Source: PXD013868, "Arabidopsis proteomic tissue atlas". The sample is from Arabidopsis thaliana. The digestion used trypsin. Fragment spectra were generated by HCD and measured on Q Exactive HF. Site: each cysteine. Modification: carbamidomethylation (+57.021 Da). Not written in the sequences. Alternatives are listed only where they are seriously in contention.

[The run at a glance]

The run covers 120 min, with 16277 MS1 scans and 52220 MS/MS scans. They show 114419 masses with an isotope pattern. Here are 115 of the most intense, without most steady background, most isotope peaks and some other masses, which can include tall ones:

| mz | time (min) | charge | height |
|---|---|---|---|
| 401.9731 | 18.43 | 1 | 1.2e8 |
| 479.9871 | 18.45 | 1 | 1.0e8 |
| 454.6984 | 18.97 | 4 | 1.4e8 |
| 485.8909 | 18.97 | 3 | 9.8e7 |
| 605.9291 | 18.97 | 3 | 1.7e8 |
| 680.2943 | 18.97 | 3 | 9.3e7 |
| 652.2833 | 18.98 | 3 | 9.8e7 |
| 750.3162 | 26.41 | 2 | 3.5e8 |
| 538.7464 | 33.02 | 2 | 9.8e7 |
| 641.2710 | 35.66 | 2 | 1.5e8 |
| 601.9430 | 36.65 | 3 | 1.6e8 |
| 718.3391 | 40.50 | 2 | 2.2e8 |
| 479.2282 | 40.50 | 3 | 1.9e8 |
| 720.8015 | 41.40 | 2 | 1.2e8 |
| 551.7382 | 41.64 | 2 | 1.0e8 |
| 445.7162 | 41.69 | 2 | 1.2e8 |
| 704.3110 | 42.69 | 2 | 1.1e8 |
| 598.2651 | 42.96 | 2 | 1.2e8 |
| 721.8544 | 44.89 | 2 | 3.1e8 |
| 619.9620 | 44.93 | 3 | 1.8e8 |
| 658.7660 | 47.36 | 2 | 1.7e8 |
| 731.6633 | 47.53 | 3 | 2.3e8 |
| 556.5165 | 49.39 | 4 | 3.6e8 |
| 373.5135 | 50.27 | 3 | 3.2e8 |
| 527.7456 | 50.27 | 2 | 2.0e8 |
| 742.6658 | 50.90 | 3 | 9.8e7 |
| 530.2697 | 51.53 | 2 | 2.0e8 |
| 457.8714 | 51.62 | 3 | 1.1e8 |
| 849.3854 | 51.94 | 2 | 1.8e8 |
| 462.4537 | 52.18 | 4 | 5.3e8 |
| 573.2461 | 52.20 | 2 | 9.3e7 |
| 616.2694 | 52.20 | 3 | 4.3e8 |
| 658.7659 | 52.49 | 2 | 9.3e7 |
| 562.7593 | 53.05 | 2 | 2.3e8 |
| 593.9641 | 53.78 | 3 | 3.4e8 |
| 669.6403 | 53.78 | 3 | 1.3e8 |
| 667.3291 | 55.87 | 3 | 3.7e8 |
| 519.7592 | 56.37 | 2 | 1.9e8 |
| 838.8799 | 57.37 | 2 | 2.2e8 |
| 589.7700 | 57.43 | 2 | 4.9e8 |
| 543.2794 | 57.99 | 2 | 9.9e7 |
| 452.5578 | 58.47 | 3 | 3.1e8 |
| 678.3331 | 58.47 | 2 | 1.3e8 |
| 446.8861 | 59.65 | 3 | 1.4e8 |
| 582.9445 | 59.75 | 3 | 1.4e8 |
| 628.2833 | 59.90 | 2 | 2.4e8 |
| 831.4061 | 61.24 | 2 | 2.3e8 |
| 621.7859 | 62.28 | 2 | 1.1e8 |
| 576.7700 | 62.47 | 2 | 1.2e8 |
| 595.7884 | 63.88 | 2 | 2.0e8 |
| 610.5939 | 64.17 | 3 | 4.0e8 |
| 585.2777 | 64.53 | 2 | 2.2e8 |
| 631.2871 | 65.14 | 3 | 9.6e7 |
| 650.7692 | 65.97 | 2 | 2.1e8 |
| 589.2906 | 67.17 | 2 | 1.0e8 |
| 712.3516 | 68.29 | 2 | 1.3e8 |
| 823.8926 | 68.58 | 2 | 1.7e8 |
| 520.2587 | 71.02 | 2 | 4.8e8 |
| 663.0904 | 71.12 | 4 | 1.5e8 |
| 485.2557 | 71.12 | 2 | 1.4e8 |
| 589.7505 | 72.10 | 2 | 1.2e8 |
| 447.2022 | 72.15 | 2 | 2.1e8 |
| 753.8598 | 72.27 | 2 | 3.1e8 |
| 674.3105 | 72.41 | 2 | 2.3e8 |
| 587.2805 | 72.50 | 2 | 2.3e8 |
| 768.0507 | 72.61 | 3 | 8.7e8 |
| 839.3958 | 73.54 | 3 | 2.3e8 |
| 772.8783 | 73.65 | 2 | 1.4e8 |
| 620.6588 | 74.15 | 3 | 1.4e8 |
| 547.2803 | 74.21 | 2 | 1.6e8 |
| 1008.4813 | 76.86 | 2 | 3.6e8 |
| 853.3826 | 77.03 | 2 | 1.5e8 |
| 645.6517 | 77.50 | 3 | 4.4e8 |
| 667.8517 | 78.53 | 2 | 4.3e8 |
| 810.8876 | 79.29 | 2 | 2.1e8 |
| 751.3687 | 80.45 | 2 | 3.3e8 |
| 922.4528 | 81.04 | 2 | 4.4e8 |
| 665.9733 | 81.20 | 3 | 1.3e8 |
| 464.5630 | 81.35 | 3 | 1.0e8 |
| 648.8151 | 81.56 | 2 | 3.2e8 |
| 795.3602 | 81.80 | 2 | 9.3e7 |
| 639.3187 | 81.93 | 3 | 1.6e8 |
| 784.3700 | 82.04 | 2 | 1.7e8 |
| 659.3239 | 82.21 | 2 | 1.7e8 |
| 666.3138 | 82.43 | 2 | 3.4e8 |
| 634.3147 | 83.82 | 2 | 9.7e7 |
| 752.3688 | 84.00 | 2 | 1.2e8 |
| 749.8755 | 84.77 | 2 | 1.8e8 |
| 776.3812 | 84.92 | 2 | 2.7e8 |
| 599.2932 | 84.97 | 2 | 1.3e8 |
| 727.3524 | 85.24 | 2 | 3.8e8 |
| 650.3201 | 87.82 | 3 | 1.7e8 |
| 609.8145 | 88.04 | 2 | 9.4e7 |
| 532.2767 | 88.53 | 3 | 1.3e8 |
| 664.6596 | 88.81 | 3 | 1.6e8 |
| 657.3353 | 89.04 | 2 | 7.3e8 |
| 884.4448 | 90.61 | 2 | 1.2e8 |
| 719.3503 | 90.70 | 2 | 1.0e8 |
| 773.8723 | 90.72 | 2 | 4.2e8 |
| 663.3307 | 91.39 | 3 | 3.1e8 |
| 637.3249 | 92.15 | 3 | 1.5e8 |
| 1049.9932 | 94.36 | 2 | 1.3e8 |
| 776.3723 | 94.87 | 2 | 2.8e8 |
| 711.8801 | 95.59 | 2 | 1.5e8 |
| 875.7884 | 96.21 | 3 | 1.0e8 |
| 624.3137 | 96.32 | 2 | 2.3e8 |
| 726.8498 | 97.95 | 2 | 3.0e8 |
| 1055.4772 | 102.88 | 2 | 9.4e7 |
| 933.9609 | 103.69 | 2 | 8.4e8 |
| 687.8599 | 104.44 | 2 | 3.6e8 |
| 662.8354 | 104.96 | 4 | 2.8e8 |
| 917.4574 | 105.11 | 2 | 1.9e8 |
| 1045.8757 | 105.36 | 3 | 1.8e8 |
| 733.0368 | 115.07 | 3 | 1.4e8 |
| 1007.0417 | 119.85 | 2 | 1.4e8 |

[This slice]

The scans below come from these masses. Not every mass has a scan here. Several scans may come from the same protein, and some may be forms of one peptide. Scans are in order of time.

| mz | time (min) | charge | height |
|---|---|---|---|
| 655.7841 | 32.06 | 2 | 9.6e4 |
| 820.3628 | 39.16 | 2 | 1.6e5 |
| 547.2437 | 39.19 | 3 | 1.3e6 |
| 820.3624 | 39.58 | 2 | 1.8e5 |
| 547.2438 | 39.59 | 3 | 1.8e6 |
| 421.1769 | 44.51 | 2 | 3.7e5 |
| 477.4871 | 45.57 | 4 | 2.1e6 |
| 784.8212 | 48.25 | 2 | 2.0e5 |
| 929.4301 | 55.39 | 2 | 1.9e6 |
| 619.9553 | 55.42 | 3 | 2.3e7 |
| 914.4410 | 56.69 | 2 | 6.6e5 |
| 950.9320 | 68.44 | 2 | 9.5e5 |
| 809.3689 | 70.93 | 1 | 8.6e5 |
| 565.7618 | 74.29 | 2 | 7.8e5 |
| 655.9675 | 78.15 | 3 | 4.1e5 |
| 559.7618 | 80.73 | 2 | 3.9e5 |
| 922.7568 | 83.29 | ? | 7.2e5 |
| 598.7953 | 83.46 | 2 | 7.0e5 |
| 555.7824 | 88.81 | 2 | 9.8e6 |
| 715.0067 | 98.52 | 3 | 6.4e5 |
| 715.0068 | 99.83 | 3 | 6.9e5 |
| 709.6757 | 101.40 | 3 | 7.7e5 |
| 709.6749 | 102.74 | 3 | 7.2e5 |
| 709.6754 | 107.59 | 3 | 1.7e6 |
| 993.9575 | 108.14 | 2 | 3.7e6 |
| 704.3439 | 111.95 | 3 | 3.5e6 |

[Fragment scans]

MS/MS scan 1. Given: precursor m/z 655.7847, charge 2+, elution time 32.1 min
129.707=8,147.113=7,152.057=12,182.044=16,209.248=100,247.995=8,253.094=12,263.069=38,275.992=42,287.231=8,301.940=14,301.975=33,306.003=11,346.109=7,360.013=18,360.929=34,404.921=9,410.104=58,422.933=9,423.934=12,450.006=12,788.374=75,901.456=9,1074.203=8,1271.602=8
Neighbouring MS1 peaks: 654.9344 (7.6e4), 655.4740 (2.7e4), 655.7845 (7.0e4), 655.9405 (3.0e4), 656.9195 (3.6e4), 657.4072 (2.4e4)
Top candidate: DM[Oxidation]M[Oxidation]LPSQEEAK
ID confidence: 90%
Source protein: Phytyl ester synthase 1, chloroplastic (PES1, Q9ZVN2)
Matched peaks:
y1 147.113
y7 788.374
y8 901.456
b2 263.069
b3 410.104

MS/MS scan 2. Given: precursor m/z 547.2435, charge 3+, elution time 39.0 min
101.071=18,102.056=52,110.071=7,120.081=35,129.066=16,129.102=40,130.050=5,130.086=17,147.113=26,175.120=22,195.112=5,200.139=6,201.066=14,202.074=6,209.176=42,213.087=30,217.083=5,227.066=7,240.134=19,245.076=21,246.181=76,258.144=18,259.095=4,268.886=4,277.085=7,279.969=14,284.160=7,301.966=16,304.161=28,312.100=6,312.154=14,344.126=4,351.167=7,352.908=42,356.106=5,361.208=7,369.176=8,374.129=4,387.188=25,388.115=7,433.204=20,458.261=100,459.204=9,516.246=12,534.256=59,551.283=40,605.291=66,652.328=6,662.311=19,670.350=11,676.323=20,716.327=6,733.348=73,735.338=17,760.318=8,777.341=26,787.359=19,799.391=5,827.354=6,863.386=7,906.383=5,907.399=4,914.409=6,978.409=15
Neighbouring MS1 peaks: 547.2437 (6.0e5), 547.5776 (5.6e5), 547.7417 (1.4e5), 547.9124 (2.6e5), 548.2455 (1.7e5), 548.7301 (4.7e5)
Top candidate: KEEFQDEEM[Oxidation]PDVK
ID confidence: 99%
Source protein: Probable ATP synthase 24 kDa subunit, mitochondrial (At2g21870, Q9SJ12)
Matched peaks:
y1 147.113
y2 246.181
y3 361.208
y4 458.261
y5 605.291
y7 863.386
y8 978.409
b2 258.144
b3 387.188
b4 534.256
b5 662.311
b6 777.341
b7 906.383
y1-H2O 129.102
y1-NH3 130.086
y6-H2O 716.327
y8-CH4SO 914.409
b2-H2O 240.134
b3-H2O 369.176
b4-H2O 516.246
b6-NH3 760.318
internal PD 213.087
internal DE-CO 217.083
internal DE-H2O 227.066
internal DE 245.076
internal EE 259.095
internal EM[Oxidation] 277.085
internal PDV 312.154
imm Q 101.071
imm E 102.056
imm F 120.081

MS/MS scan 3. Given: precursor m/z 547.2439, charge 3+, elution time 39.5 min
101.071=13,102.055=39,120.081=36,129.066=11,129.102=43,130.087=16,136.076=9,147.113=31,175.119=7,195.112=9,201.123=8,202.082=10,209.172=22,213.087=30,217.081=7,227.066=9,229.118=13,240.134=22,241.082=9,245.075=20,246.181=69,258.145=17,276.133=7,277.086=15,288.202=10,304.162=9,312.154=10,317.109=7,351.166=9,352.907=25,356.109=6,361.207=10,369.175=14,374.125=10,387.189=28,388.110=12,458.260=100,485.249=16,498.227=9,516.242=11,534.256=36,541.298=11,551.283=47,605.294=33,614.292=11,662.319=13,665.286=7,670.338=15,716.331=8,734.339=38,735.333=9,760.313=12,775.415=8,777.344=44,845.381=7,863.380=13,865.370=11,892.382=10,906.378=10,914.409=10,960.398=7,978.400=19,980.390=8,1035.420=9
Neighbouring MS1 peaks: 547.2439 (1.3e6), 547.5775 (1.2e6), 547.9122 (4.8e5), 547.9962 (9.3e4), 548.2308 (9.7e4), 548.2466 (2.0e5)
The same precursor as scan 2. The peaks in common include that scan's b7, y1, y2, y3, y4, y5, y7 and y8.
Top candidate: KEEFQDEEM[Oxidation]PDVK
ID confidence: 99%
Source protein: Probable ATP synthase 24 kDa subunit, mitochondrial (At2g21870, Q9SJ12)
Matched peaks:
y1 147.113
y2 246.181
y3 361.207
y4 458.260
y5 605.294
y6 734.339
y7 863.380
y8 978.400
b2 258.145
b3 387.189
b4 534.256
b5 662.319
b6 777.344
b7 906.378
b8 1035.420
y1-H2O 129.102
y1-NH3 130.087
y5-CH4SO 541.298
y6-CH4SO 670.338
y6-H2O 716.331
y7-H2O 845.381
y8-CH4SO 914.409
y8-H2O 960.398
b2-H2O 240.134
b3-H2O 369.175
b4-H2O 516.242
b6-NH3 760.313
internal PD 213.087
internal DE-CO 217.081
internal DE-H2O 227.066
internal DE 245.075
internal FQ 276.133
internal EM[Oxidation] 277.086
internal PDV 312.154
imm Q 101.071
imm E 102.055
imm F 120.081

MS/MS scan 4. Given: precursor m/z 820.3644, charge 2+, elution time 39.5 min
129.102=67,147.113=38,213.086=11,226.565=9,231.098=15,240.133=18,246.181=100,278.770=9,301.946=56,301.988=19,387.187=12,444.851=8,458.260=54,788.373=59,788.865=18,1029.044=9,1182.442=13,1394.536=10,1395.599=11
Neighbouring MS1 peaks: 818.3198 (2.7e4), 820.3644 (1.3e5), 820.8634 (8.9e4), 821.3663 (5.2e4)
Same neutral mass as scan 3, at another charge and at about the same time. Shared peaks include that scan's b3, y1, y2 and y4.
Top candidate: KEEFQDEEM[Oxidation]PDVK
ID confidence: 90%
Source protein: Probable ATP synthase 24 kDa subunit, mitochondrial (At2g21870, Q9SJ12)
Matched peaks:
y1 147.113
y2 246.181
y4 458.260
b3 387.187
b11 1394.536
y1-H2O 129.102
b2-H2O 240.133
internal PD 213.086

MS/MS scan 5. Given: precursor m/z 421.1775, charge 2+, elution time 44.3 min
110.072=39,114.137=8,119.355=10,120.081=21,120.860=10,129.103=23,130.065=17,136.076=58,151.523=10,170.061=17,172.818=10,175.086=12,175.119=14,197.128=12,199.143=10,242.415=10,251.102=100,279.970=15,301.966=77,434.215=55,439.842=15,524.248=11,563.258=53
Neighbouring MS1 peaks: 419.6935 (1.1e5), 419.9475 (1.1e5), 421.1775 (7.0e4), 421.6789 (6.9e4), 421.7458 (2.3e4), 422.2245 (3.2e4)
Top candidate: not identified

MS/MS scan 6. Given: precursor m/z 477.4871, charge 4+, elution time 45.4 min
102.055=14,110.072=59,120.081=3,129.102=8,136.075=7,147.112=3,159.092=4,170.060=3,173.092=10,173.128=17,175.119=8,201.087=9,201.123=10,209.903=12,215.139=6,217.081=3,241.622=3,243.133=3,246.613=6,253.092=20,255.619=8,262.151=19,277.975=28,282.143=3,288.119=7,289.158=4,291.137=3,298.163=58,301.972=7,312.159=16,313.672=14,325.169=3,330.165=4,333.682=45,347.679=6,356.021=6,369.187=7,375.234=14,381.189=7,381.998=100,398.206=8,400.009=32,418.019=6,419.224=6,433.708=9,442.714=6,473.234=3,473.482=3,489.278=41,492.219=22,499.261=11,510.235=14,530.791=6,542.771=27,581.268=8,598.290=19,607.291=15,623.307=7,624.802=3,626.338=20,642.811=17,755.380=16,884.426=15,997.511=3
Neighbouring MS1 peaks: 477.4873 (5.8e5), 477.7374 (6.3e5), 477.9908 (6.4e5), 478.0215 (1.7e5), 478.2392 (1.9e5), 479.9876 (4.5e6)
Top candidate: HDKEIAESLEEHNISR
ID confidence: 99%
Source protein: ABC transporter C family member 2 (ABCC2, Q42093)
Matched peaks:
y1 175.119
y2 262.151
y3 375.234
y4 489.278
y5 626.338
y5++ 313.672
y6 755.380
y7 884.426
y7++ 442.714
y8 997.511
y8++ 499.261
y9++ 542.771
y10++ 607.291
y11++ 642.811
b2 253.092
b3 381.189
b4 510.235
b4++ 255.619
b5 623.307
b5++ 312.159
b6++ 347.679
y6-H2O++ 369.187
y7-H2O++ 433.708
y10-H2O++ 598.290
b4-H2O 492.219
b4-H2O++ 246.613
parent-NH3++++ 473.234
internal AE-CO 173.092
internal SL-CO 173.128
internal AE 201.087
internal SL 201.123
internal EI-CO 215.139
internal ES 217.081
internal EI 243.133
internal AES 288.119
internal ESL 330.165
imm E 102.055
imm H 110.072
parent-NH3++++ isotope 473.482

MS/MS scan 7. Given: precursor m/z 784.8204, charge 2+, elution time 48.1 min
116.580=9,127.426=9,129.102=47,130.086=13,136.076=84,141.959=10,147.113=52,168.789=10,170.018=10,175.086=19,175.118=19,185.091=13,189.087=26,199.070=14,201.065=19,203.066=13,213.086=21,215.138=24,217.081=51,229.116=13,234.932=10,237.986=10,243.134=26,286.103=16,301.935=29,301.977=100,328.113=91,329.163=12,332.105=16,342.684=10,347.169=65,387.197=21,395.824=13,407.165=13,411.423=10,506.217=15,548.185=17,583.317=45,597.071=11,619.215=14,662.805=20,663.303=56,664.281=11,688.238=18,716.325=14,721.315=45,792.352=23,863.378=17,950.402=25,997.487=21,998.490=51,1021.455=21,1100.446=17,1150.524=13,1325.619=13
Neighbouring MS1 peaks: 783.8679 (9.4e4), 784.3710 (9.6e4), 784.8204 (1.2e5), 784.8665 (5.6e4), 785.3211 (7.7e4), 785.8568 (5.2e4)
Top candidate: DTSDEASAAGPSDW[Dioxidation]K
ID confidence: 85%
Source protein: AT3g23700/MYM9_3 (SRRP1, Q9LK47)
Matched peaks:
y1 147.113
y5 664.281
y6 721.315
y7 792.352
y8 863.378
y10 1021.455
y11 1150.524
b2 217.081
b5 548.185
b6 619.215
y1-H2O 129.102
y1-NH3 130.086
y2-H2O 347.169
b2-H2O 199.070
b3-H2O 286.103
b7-H2O 688.238
a2 189.087
internal SDE 332.105

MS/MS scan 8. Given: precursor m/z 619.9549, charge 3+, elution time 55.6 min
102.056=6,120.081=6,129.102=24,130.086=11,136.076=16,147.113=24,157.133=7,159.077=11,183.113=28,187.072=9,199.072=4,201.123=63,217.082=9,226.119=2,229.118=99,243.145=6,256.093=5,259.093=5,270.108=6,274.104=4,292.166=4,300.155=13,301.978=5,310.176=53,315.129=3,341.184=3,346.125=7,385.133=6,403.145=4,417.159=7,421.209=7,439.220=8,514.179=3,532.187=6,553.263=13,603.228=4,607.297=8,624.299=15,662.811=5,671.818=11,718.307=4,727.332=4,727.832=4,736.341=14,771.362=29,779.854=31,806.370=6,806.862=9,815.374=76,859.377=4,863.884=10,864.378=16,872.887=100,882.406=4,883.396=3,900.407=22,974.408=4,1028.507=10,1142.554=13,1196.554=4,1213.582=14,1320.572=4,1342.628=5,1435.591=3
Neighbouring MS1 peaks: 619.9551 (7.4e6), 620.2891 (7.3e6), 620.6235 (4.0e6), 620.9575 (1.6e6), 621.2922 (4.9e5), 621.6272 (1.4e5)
Top candidate: IDASEEANKEFANEYK
ID confidence: 99%
Source protein: Protein disulfide isomerase-like 1-2 (PDIL1-2, Q9SRG3)
Matched peaks:
y1 147.113
y2 310.176
y3 439.220
y4 553.263
y5 624.299
y6 771.362
y7 900.407
y8 1028.507
y9 1142.554
y10 1213.582
y10++ 607.297
y11 1342.628
y11++ 671.818
y12++ 736.341
y13++ 779.854
y14++ 815.374
y15++ 872.887
b2 229.118
b3 300.155
y1-H2O 129.102
y1-NH3 130.086
y2-H2O 292.166
y3-H2O 421.209
y7-H2O 882.406
y10-NH3 1196.554
y11-H2O++ 662.811
y12-H2O++ 727.332
y12-NH3++ 727.832
y14-H2O++ 806.370
y14-NH3++ 806.862
y15-H2O++ 863.884
y15-NH3++ 864.378
a2 201.123
internal AS 159.077
internal DA 187.072
internal SE-H2O 199.072
internal SE 217.082
internal NK 243.145
internal DAS-H2O 256.093
internal EE 259.093
internal DAS 274.104
internal EAN 315.129
internal SEE 346.125
internal DASE 403.145
internal ASEE 417.159
imm E 102.056
imm F 120.081
imm Y 136.076

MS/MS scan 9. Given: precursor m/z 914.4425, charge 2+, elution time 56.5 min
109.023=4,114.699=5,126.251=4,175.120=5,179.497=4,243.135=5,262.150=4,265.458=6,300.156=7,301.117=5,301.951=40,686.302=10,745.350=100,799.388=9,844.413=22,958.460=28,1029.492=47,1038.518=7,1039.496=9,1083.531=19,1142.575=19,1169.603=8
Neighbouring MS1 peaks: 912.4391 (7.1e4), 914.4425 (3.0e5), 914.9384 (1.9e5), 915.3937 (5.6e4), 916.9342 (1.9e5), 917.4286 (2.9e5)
Top candidate: IEGEEQLANVPEQESR
ID confidence: 99%
Source protein: Transcription factor GTE10 (GTE10, Q9FGW9)
Matched peaks:
y1 175.120
y2 262.150
y6 745.350
y7 844.413
y8 958.460
y9 1029.492
y10 1142.575
b2 243.135
b3 300.156
b6 686.302
b7 799.388
b10 1083.531

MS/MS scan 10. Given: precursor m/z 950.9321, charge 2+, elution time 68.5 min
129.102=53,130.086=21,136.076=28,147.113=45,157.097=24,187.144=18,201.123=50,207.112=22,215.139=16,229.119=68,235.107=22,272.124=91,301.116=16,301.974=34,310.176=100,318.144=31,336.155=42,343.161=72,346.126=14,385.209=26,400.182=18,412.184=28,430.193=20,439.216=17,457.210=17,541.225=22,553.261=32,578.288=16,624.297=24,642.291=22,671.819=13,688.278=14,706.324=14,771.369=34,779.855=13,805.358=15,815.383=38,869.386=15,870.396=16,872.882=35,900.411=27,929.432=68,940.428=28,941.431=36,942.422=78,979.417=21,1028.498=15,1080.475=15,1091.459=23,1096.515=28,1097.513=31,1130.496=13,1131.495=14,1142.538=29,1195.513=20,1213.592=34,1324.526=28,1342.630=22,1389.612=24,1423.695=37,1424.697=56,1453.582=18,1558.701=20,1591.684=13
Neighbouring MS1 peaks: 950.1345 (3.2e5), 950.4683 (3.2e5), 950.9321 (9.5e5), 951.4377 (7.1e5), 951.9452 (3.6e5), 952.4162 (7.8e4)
Against scan 8, this peptide measures about 43.01 Da heavier. Shared peaks include that scan's y7, y8, y9, y10, y11, y11++, y13++ and y15++. Moved by the same mass: that scan's b2 to 272.124, b3 to 343.161.
Top candidate: [Carbamyl]-IDASEEANKEFANEYK
ID confidence: 90%
Source protein: Protein disulfide isomerase-like 1-2 (PDIL1-2, Q9SRG3)
Matched peaks:
y1 147.113
y2 310.176
y3 439.216
y4 553.261
y5 624.297
y6 771.369
y7 900.411
y8 1028.498
y9 1142.538
y10 1213.592
y11 1342.630
y11++ 671.819
y13 1558.701
y13++ 779.855
y15++ 872.882
b1 157.097
b2 272.124
b3 343.161
b4 430.193
b6 688.278
b10 1130.496
b14 1591.684
y1-NH3 130.086
b4-H2O 412.184
b5-H2O 541.225
a1 129.102
parent-NH3++ 942.422
internal SEE 346.126
imm Y 136.076
b10 isotope 1131.495

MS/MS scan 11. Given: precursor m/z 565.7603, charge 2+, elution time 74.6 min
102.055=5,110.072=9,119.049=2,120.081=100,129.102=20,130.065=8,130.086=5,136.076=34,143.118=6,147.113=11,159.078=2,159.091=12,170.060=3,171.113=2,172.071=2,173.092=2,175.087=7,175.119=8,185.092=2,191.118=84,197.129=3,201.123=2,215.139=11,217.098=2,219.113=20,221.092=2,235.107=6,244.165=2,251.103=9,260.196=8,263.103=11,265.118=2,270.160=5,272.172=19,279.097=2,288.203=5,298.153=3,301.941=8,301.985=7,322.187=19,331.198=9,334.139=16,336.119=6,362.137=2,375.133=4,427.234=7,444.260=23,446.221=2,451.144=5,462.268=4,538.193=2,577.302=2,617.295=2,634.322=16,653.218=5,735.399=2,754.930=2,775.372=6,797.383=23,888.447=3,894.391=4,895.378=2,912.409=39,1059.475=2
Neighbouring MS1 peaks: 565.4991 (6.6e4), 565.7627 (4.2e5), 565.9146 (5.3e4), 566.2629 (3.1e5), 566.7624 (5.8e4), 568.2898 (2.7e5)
Top candidate: AFDYGDW[Oxidation]IK
ID confidence: 90%
Source protein: Phytyl ester synthase 1, chloroplastic (PES1, Q9ZVN2)
Matched peaks:
y1 147.113
y2 260.196
y3 462.268
y4 577.302
y5 634.322
y6 797.383
y7 912.409
y8 1059.475
b2 219.113
b3 334.139
y1-H2O 129.102
y1-NH3 130.086
y3-H2O 444.260
y5-NH3 617.295
y7-H2O 894.391
y7-NH3 895.378
a2 191.118
internal YG 221.092
internal FD-CO 235.107
internal DY-CO 251.103
internal FD 263.103
internal DY 279.097
internal DYG 336.119
internal DYGD 451.144
internal YGDW[Oxidation] 538.193
imm F 120.081
imm Y 136.076
imm W 159.091

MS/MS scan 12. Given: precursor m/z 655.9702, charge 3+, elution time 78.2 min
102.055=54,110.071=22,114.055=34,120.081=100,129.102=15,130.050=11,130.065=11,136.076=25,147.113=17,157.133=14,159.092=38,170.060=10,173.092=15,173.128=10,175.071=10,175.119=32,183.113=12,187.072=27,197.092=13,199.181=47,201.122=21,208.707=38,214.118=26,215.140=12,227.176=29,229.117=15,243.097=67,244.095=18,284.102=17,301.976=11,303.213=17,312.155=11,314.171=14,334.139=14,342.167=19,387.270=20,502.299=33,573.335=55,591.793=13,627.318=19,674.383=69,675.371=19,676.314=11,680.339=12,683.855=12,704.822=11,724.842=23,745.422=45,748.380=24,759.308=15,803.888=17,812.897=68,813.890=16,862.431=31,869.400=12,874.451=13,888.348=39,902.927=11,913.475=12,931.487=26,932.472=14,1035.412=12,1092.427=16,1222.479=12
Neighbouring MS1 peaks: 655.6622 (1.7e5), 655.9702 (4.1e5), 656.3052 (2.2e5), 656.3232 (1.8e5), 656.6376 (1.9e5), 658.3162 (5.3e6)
Top candidate: DSSAHNFEFGEATADVIR
ID confidence: 99%
Source protein: WD40 domain-containing protein (At2g47410, A0A178W3E8)
Matched peaks:
y1 175.119
y3 387.270
y4 502.299
y5 573.335
y6 674.383
y7 745.422
y8 874.451
y9 931.487
b7 759.308
b8 888.348
b9 1035.412
b10 1092.427
y9-H2O 913.475
a2 175.071
internal EFG 334.139
imm E 102.055
imm H 110.071
imm F 120.081

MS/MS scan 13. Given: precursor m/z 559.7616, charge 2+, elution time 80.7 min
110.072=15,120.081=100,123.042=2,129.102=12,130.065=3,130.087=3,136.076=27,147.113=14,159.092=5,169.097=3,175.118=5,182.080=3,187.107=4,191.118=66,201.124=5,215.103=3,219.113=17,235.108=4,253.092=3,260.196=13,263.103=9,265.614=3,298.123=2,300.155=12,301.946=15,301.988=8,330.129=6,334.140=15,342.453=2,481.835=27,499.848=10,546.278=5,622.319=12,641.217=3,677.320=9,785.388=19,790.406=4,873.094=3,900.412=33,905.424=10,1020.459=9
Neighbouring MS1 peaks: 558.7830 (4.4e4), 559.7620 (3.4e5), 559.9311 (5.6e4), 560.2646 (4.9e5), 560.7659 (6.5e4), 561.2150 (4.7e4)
Compared with scan 11, this peptide measures about 12.00 Da lighter. Recurring here: that scan's b2, b3, y1 and y2. Shifted by that mass: that scan's y5 to 622.319, y6 to 785.388, y7 to 900.412.
Top candidate: AFDYGDW[Trp->Kynurenin]IK
ID confidence: 85%
Source protein: Phytyl ester synthase 1, chloroplastic (PES1, Q9ZVN2)
Matched peaks:
y1 147.113
y2 260.196
y5 622.319
y6 785.388
y7 900.412
b2 219.113
b3 334.140
y1-H2O 129.102
y1-NH3 130.087
a2 191.118
internal FD-CO 235.108
internal FD 263.103
imm F 120.081
imm Y 136.076
imm W 159.092

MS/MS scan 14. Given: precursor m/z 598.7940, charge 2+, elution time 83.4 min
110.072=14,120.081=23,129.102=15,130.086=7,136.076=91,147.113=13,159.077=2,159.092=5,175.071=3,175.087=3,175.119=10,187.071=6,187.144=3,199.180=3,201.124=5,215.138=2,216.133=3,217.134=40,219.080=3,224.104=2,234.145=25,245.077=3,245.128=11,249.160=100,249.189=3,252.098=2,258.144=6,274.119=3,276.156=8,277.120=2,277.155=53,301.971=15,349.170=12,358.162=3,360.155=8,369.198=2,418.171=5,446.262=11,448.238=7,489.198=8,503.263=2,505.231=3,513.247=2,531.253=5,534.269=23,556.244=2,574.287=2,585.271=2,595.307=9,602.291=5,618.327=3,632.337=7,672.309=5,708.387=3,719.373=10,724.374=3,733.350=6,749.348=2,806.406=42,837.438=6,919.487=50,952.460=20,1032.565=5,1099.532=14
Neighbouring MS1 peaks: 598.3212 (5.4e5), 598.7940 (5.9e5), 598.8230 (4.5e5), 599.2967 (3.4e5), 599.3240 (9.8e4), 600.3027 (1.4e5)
Top candidate: PFDELFVDSK
ID confidence: 99%
Source protein: Protein disulfide isomerase-like 1-2 (PDIL1-2, Q9SRG3)
Matched peaks:
y1 147.113
y2 234.145
y3 349.170
y4 448.238
y5 595.307
y6 708.387
y7 837.438
y8 952.460
y9 1099.532
b2 245.128
b3 360.155
b4 489.198
b5 602.291
b6 749.348
y1-H2O 129.102
y1-NH3 130.086
y2-H2O 216.133
a2 217.134
a5 574.287
internal DEL 358.162
internal FDEL 505.231
imm F 120.081

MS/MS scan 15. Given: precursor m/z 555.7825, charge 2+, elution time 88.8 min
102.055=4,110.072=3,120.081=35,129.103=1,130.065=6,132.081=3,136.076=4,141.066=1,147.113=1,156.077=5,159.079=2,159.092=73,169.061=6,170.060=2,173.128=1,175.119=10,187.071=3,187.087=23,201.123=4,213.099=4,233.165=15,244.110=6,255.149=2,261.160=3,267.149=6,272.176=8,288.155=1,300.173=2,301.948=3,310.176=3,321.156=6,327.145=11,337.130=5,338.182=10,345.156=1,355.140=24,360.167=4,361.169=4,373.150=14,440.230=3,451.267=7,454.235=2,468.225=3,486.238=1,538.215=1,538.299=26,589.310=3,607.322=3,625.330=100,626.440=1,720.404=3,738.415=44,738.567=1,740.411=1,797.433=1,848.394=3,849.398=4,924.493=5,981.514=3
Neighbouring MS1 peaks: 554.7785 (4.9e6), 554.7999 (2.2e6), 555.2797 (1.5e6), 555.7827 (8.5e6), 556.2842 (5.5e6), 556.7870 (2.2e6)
Top candidate: EGWLSSLYR
ID confidence: 99%
Source protein: ABC transporter C family member 2 (ABCC2, Q42093)
Matched peaks:
y1 175.119
y2 338.182
y3 451.267
y4 538.299
y5 625.330
y6 738.415
y7 924.493
y8 981.514
b2 187.071
b3 373.150
b4 486.238
y2-NH3 321.156
y5-H2O 607.322
y6-H2O 720.404
y7-NH3++ 454.235
b2-H2O 169.061
b3-H2O 355.140
b4-H2O 468.225
a1 102.055
a2 159.079
a3 345.156
internal LS-CO 173.128
internal LS 201.123
internal GW 244.110
internal WL-CO 272.176
internal LSS 288.155
internal WL 300.173
imm Y 136.076
imm W 159.092

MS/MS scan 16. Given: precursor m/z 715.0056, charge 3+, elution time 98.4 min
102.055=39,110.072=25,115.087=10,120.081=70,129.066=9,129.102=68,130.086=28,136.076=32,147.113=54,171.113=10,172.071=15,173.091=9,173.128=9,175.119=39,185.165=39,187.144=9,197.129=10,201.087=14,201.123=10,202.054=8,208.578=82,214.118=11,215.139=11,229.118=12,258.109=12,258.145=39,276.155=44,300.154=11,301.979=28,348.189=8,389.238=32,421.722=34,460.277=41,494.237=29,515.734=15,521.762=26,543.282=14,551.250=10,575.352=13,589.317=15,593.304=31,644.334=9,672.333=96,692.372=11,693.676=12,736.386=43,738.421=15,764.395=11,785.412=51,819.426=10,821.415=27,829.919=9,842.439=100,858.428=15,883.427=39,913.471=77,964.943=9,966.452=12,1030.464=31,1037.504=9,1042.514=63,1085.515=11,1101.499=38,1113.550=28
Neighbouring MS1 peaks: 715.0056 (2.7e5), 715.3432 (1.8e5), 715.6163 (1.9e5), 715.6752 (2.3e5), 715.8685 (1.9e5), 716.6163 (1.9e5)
Top candidate: RGLTDELGAEAM[Oxidation]M[Oxidation]FEALEK
ID confidence: 99%
Source protein: Probable ATP synthase 24 kDa subunit, mitochondrial (At2g21870, Q9SJ12)
Matched peaks:
y1 147.113
y2 276.155
y3 389.238
y4 460.277
y5 589.317
y6 736.386
y7 883.427
y8 1030.464
y8++ 515.734
y9 1101.499
y9++ 551.250
b5 543.282
b6 672.333
b7 785.412
b8 842.439
b8++ 421.722
b9 913.471
b10 1042.514
b10++ 521.762
b11 1113.550
y1-H2O 129.102
y1-NH3 130.086
y2-H2O 258.145
y7-CH4SO 819.426
a6 644.334
parent-CH4SO+++ 693.676
internal GA 129.066
internal GL 171.113
internal AE-CO 173.091
internal LT-CO 187.144
internal LT-H2O 197.129
internal AE 201.087
internal LT 215.139
internal GAE 258.109
internal ELG 300.154
imm E 102.055
imm F 120.081

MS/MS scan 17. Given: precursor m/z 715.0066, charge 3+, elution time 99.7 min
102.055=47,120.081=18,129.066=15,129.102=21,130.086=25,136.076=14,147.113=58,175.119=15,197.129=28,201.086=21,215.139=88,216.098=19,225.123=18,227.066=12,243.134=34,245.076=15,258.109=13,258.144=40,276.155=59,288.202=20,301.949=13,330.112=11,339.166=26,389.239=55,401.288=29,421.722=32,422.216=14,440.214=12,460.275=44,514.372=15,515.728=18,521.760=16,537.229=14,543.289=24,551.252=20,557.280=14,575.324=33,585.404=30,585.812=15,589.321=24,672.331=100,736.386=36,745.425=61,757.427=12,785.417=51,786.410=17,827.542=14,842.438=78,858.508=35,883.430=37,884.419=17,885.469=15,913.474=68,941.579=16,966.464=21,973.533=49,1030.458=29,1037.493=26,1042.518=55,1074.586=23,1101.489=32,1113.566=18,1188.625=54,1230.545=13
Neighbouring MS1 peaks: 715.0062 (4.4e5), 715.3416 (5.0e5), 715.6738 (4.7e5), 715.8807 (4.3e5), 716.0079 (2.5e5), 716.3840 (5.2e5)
The same precursor as scan 16. Recurring here: scan 16's y4, y5, y6, y7, y8, y8++, y9 and y9++.
Top candidate: RGLTDELGAEAM[Oxidation]M[Oxidation]FEALEK
ID confidence: 99%
Source protein: Probable ATP synthase 24 kDa subunit, mitochondrial (At2g21870, Q9SJ12)
Matched peaks:
y1 147.113
y2 276.155
y3 389.239
y4 460.275
y5 589.321
y6 736.386
y7 883.430
y8 1030.458
y8++ 515.728
y9 1101.489
y9++ 551.252
y10 1230.545
b5 543.289
b6 672.331
b7 785.417
b8 842.438
b8++ 421.722
b9 913.474
b10 1042.518
b10++ 521.760
b11 1113.566
b11++ 557.280
y1-H2O 129.102
y1-NH3 130.086
y2-H2O 258.144
y8-CH4SO 966.464
y9-CH4SO 1037.493
internal GA 129.066
internal LT-H2O 197.129
internal AE 201.086
internal LT 215.139
internal DE-H2O 227.066
internal DE 245.076
internal GAE 258.109
imm E 102.055
imm F 120.081
Further peaks fit a co-eluting peptide: EINTDLGLWLEK (2+, m/z 715.88): b2 243.134, y6 745.425, y7 858.508, y8 973.533, y9 1074.586, y10 1188.625

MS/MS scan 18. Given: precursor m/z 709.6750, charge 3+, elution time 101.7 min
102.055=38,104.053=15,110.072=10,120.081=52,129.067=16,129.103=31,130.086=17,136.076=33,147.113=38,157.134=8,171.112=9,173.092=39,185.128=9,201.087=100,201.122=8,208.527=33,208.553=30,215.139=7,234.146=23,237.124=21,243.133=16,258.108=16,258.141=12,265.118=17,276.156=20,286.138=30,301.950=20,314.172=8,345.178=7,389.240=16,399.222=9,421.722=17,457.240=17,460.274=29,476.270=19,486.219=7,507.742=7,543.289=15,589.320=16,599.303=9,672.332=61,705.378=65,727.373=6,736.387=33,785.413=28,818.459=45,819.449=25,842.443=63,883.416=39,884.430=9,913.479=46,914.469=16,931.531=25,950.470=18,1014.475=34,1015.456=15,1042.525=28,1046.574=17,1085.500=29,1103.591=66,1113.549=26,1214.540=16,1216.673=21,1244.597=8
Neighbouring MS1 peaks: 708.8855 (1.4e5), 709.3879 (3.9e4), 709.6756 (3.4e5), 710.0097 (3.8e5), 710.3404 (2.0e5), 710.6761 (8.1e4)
Against scan 16, the neutral mass is about 15.99 Da lighter. The peaks in common include scan 16's b11, y1, y2, y3, y4, y5, y6 and y7. Moved by the same mass, divided by the ion's charge: that scan's y8 to 1014.475, y8++ to 507.742, y9 to 1085.500.
Top candidate: RGLTDELGAEAMM[Oxidation]FEALEK
ID confidence: 98%
Source protein: Probable ATP synthase 24 kDa subunit, mitochondrial (At2g21870, Q9SJ12)
Matched peaks:
y1 147.113
y2 276.156
y3 389.240
y4 460.274
y5 589.320
y6 736.387
y7 883.416
y8 1014.475
y8++ 507.742
y9 1085.500
y10 1214.540
b5 543.289
b6 672.332
b7 785.413
b8 842.443
b8++ 421.722
b9 913.479
b9++ 457.240
b10 1042.525
b11 1113.549
b12 1244.597
y1-H2O 129.103
y1-NH3 130.086
y2-H2O 258.141
y8-CH4SO 950.470
internal GA 129.067
internal AL-CO 157.134
internal GL 171.112
internal AL 185.128
internal LT 215.139
internal EL 243.133
internal GAE 258.108
imm E 102.055
imm M 104.053
imm F 120.081
Further peaks fit a co-eluting peptide: AEIGDLITQLESK (2+, m/z 708.88): b2 201.087, y2 234.146, b3 314.172, y4 476.270, b5 486.219, b6 599.303, y6 705.378, y7 818.459, y9 1046.574, y10 1103.591, y11 1216.673

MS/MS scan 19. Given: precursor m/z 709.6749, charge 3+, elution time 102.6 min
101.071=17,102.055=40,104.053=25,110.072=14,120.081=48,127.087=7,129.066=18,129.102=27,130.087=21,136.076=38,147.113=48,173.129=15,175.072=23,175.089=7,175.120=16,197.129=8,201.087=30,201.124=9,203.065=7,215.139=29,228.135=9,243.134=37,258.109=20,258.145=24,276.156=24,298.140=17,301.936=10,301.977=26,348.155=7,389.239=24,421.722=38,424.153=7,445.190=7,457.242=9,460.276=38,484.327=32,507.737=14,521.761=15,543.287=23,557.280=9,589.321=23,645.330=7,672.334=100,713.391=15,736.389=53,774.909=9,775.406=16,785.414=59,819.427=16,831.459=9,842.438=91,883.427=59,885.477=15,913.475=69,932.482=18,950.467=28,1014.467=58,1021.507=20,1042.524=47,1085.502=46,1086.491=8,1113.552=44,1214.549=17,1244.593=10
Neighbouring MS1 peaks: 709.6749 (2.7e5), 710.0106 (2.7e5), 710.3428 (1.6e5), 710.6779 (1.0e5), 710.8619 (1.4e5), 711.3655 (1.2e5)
Same precursor as scan 18. The peaks in common include that scan's y4, y5, y6, y7, y8, y8++, y9 and y10.
Top candidate: RGLTDELGAEAMM[Oxidation]FEALEK
ID confidence: 99%
Source protein: Probable ATP synthase 24 kDa subunit, mitochondrial (At2g21870, Q9SJ12)
Matched peaks:
y1 147.113
y2 276.156
y3 389.239
y4 460.276
y5 589.321
y6 736.389
y7 883.427
y8 1014.467
y8++ 507.737
y9 1085.502
y10 1214.549
b5 543.287
b6 672.334
b7 785.414
b8 842.438
b8++ 421.722
b9 913.475
b9++ 457.242
b10 1042.524
b10++ 521.761
b11 1113.552
b11++ 557.280
b12 1244.593
y1-H2O 129.102
y1-NH3 130.087
y2-H2O 258.145
y7-CH4SO 819.427
y8-CH4SO 950.467
y9-CH4SO 1021.507
a9 885.477
internal GA-CO 101.071
internal GA 129.066
internal LT-H2O 197.129
internal AE 201.087
internal LT 215.139
internal EL 243.134
internal GAE 258.109
internal FEA 348.155
internal M[Oxidation]FE 424.153
imm E 102.055
imm M 104.053
imm F 120.081

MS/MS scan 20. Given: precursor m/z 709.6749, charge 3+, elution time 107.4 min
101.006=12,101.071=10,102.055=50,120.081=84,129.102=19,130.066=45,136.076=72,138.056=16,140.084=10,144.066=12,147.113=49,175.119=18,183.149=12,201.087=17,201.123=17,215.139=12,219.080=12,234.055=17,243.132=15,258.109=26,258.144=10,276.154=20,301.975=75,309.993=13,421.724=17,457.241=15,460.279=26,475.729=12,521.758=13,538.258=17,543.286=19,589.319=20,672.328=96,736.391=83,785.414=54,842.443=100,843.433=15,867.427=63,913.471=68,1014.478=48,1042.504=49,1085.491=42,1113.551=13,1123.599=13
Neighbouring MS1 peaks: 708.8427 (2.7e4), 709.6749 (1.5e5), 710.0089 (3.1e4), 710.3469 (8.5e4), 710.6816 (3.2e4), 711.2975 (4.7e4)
Same precursor as scan 19, but 5 min later. A modification may sit on another residue here, which would move the fragments between the two sites. The peaks in common include scan 19's b11, y1, y2, y4, y5, y6, y8 and y9.
Top candidate: RGLTDELGAEAM[Oxidation]MFEALEK
ID confidence: 90%
Alternatives: RGLTDELGAEAMM[Oxidation]FEALEK (5%)
Too few site-determining ions to place the modification firmly.
Source protein: Probable ATP synthase 24 kDa subunit, mitochondrial (At2g21870, Q9SJ12)
Matched peaks (best match):
y1 147.113
y2 276.154
y4 460.279
y5 589.319
y6 736.391
y7 867.427
y8 1014.478
y9 1085.491
b5 543.286
b6 672.328
b7 785.414
b8 842.443
b8++ 421.724
b9 913.471
b9++ 457.241
b10 1042.504
b10++ 521.758
b11 1113.551
y1-H2O 129.102
y2-H2O 258.144
y2-NH3++ 130.066
internal AE 201.087
internal LT 215.139
internal AM[Oxidation] 219.080
internal EL 243.132
internal GAE 258.109
imm E 102.055
imm F 120.081

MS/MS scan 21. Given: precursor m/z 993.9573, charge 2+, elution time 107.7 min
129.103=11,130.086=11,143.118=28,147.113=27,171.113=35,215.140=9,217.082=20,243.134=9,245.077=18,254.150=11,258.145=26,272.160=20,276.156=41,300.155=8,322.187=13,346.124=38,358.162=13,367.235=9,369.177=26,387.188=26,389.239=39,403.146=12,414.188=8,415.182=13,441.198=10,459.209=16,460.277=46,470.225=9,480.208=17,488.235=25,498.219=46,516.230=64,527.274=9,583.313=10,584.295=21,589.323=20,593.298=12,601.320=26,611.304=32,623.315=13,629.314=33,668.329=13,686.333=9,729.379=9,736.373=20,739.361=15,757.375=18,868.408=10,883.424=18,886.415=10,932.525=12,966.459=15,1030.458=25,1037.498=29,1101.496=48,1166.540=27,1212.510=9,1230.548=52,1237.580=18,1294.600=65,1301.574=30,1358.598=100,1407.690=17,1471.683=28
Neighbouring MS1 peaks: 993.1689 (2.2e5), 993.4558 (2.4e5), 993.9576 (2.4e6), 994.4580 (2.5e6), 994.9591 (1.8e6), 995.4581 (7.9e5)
Against scan 19, this peptide measures about 140.10 Da lighter. The peaks in common include scan 19's y1, y2, y3, y4, y5 and y7.
Top candidate: GLTDELGAEAM[Oxidation]M[Oxidation]FEALEK
ID confidence: 99%
Source protein: Probable ATP synthase 24 kDa subunit, mitochondrial (At2g21870, Q9SJ12)
Matched peaks:
y1 147.113
y2 276.156
y3 389.239
y4 460.277
y5 589.323
y7 883.424
y8 1030.458
y9 1101.496
y10 1230.548
y11 1301.574
y12 1358.598
y13 1471.683
b2 171.113
b3 272.160
b4 387.188
b5 516.230
b6 629.314
b7 686.333
b8 757.375
b9 886.415
y1-H2O 129.103
y1-NH3 130.086
y2-H2O 258.145
y8-CH4SO 966.459
y9-CH4SO 1037.498
y10-CH4SO 1166.540
y11-CH4SO 1237.580
y12-CH4SO 1294.600
y13-CH4SO 1407.690
b3-H2O 254.150
b4-H2O 369.177
b5-H2O 498.219
b6-H2O 611.304
b7-H2O 668.329
b8-H2O 739.361
b9-H2O 868.408
a2 143.118
a5 488.235
a6 601.320
a8 729.379
internal LT 215.140
internal TD 217.082
internal EL 243.134
internal DE 245.077
internal ELG 300.155
internal TDE 346.124
internal DEL 358.162
internal DELG 415.182
internal LTDE 459.209

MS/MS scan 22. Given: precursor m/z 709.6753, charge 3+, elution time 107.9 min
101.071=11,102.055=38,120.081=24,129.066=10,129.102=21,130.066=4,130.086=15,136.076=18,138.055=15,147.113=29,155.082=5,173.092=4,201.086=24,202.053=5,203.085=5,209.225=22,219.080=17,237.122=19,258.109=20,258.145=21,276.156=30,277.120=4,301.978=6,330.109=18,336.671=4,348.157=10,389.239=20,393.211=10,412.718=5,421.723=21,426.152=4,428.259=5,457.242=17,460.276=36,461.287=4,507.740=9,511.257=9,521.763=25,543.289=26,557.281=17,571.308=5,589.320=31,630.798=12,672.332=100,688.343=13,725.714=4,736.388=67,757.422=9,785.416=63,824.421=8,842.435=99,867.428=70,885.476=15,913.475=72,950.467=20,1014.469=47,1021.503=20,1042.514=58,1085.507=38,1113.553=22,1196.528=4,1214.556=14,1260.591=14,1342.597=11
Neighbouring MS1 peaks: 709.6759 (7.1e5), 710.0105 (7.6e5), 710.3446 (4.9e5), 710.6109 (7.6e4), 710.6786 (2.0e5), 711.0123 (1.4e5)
The same precursor as scan 18, but 6 min later. A modification may sit on another residue here, which would move the fragments between the two sites. Shared peaks include scan 18's y3, y4, y5, y6, y8, y8++, y9 and y10.
Top candidate: RGLTDELGAEAM[Oxidation]MFEALEK
ID confidence: 99%
Source protein: Probable ATP synthase 24 kDa subunit, mitochondrial (At2g21870, Q9SJ12)
Matched peaks:
y1 147.113
y2 276.156
y3 389.239
y4 460.276
y5 589.320
y6 736.388
y7 867.428
y8 1014.469
y8++ 507.740
y9 1085.507
y10 1214.556
y12 1342.597
b4 428.259
b5 543.289
b6 672.332
b6++ 336.671
b7 785.416
b7++ 393.211
b8 842.435
b8++ 421.723
b9 913.475
b9++ 457.242
b10 1042.514
b10++ 521.763
b11 1113.553
b11++ 557.281
b12 1260.591
b12++ 630.798
y1-H2O 129.102
y1-NH3 130.086
y2-H2O 258.145
y2-NH3++ 130.066
y5-H2O 571.308
y8-CH4SO 950.467
y9-CH4SO 1021.503
y10-H2O 1196.528
b8-H2O 824.421
b8-H2O++ 412.718
a7 757.422
a9 885.476
parent-CH4SO+++ 688.343
internal GA-CO 101.071
internal GA 129.066
internal AE-CO 173.092
internal AE 201.086
internal AM[Oxidation] 219.080
internal GAE 258.109
internal FE 277.120
internal FEA 348.157
internal M[Oxidation]MF 426.152
imm E 102.055
imm F 120.081

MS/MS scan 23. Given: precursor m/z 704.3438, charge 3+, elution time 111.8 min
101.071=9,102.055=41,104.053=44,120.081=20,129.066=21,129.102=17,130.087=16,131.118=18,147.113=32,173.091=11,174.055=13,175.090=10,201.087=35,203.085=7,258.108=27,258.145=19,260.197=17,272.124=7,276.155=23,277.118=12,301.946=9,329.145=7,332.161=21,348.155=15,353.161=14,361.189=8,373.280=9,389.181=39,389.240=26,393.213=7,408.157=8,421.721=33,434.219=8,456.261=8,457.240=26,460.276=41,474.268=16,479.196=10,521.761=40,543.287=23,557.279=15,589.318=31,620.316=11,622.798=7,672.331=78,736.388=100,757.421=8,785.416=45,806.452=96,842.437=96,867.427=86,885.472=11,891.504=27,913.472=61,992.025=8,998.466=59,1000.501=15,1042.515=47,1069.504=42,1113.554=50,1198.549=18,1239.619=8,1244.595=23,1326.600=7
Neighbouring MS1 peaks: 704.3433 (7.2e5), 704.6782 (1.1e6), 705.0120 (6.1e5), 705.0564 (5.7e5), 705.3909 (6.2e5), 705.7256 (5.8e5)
Compared with scan 19, this peptide measures about 15.99 Da lighter. Shared peaks include scan 19's b11++, b12, y1, y2, y3, y4, y5 and y6. Moved by the same mass: that scan's y7 to 867.427, y8 to 998.466, y9 to 1069.504, y10 to 1198.549.
Top candidate: RGLTDELGAEAMMFEALEK
ID confidence: 99%
Source protein: Probable ATP synthase 24 kDa subunit, mitochondrial (At2g21870, Q9SJ12)
Matched peaks:
y1 147.113
y2 276.155
y3 389.240
y4 460.276
y5 589.318
y6 736.388
y7 867.427
y7++ 434.219
y8 998.466
y9 1069.504
y10 1198.549
y12 1326.600
b5 543.287
b6 672.331
b7 785.416
b7++ 393.213
b8 842.437
b8++ 421.721
b9 913.472
b9++ 457.240
b10 1042.515
b10++ 521.761
b11 1113.554
b11++ 557.279
b12 1244.595
b12++ 622.798
y1-H2O 129.102
y1-NH3 130.087
y2-H2O 258.145
a7 757.421
a9 885.472
internal GA-CO 101.071
internal GA 129.066
internal AE-CO 173.091
internal AM-CO 175.090
internal AE 201.087
internal AM 203.085
internal GAE 258.108
internal AEA 272.124
internal FE 277.118
internal GAEA 329.145
internal FEA 348.155
internal MFE 408.157
internal MFEA 479.196
imm E 102.055
imm M 104.053
imm F 120.081

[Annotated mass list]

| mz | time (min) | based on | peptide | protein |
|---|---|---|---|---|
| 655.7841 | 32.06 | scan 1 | DM[Oxidation]M[Oxidation]LPSQEEAK | PES1 |
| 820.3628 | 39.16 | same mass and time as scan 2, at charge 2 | KEEFQDEEM[Oxidation]PDVK | At2g21870 |
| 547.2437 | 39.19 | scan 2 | KEEFQDEEM[Oxidation]PDVK | At2g21870 |
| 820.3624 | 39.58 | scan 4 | KEEFQDEEM[Oxidation]PDVK | At2g21870 |
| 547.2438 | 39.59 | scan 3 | KEEFQDEEM[Oxidation]PDVK | At2g21870 |
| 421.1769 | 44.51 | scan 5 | no label | - |
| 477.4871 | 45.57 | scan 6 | HDKEIAESLEEHNISR | ABCC2 |
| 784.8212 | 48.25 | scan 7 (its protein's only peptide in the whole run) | DTSDEASAAGPSDW[Dioxidation]K | SRRP1 (rests on one peptide) |
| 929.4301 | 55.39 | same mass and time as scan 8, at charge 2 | IDASEEANKEFANEYK | PDIL1-2 |
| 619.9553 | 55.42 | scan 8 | IDASEEANKEFANEYK | PDIL1-2 |
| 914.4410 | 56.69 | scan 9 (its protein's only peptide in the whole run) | IEGEEQLANVPEQESR | GTE10 (rests on one peptide) |
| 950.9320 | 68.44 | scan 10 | [Carbamyl]-IDASEEANKEFANEYK | PDIL1-2 |
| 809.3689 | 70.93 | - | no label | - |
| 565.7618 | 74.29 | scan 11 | AFDYGDW[Oxidation]IK | PES1 |
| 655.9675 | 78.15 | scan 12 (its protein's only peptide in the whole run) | DSSAHNFEFGEATADVIR | WD40 domain-containing protein (A0A178W3E8) (rests on one peptide) |
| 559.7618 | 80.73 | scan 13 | AFDYGDW[Trp->Kynurenin]IK | PES1 |
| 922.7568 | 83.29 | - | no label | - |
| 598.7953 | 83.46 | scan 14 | PFDELFVDSK | PDIL1-2 |
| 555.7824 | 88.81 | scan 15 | EGWLSSLYR | ABCC2 |
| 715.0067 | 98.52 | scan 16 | RGLTDELGAEAM[Oxidation]M[Oxidation]FEALEK | At2g21870 |
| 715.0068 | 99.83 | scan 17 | RGLTDELGAEAM[Oxidation]M[Oxidation]FEALEK | At2g21870 |
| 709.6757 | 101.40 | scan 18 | RGLTDELGAEAMM[Oxidation]FEALEK | At2g21870 |
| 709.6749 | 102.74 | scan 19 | RGLTDELGAEAMM[Oxidation]FEALEK | At2g21870 |
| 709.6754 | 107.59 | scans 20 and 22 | RGLTDELGAEAM[Oxidation]MFEALEK | At2g21870 |
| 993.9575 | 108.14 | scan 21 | GLTDELGAEAM[Oxidation]M[Oxidation]FEALEK | At2g21870 |
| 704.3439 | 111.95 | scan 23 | RGLTDELGAEAMMFEALEK | At2g21870 |

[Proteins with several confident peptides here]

- Scans 1, 11 and 13: 2 peptides of Phytyl ester synthase 1, chloroplastic (PES1, Q9ZVN2). These scans cover residues 337-347 and 492-500 of its 704 residues.
- Scans 2, 3, 4, 16, 17, 18, 19, 20, 21, 22 and 23: 3 peptides of Probable ATP synthase 24 kDa subunit, mitochondrial (At2g21870, Q9SJ12). These scans cover residues 131-149 and 220-232 of its 240 residues.
- Scans 6 and 15: 2 peptides of ABC transporter C family member 2 (ABCC2, Q42093). These scans cover residues 1564-1588 of its 1623 residues.
- Scans 8, 10 and 14: 2 peptides of Protein disulfide isomerase-like 1-2 (PDIL1-2, Q9SRG3). These scans cover residues 87-102 and 216-225 of its 508 residues.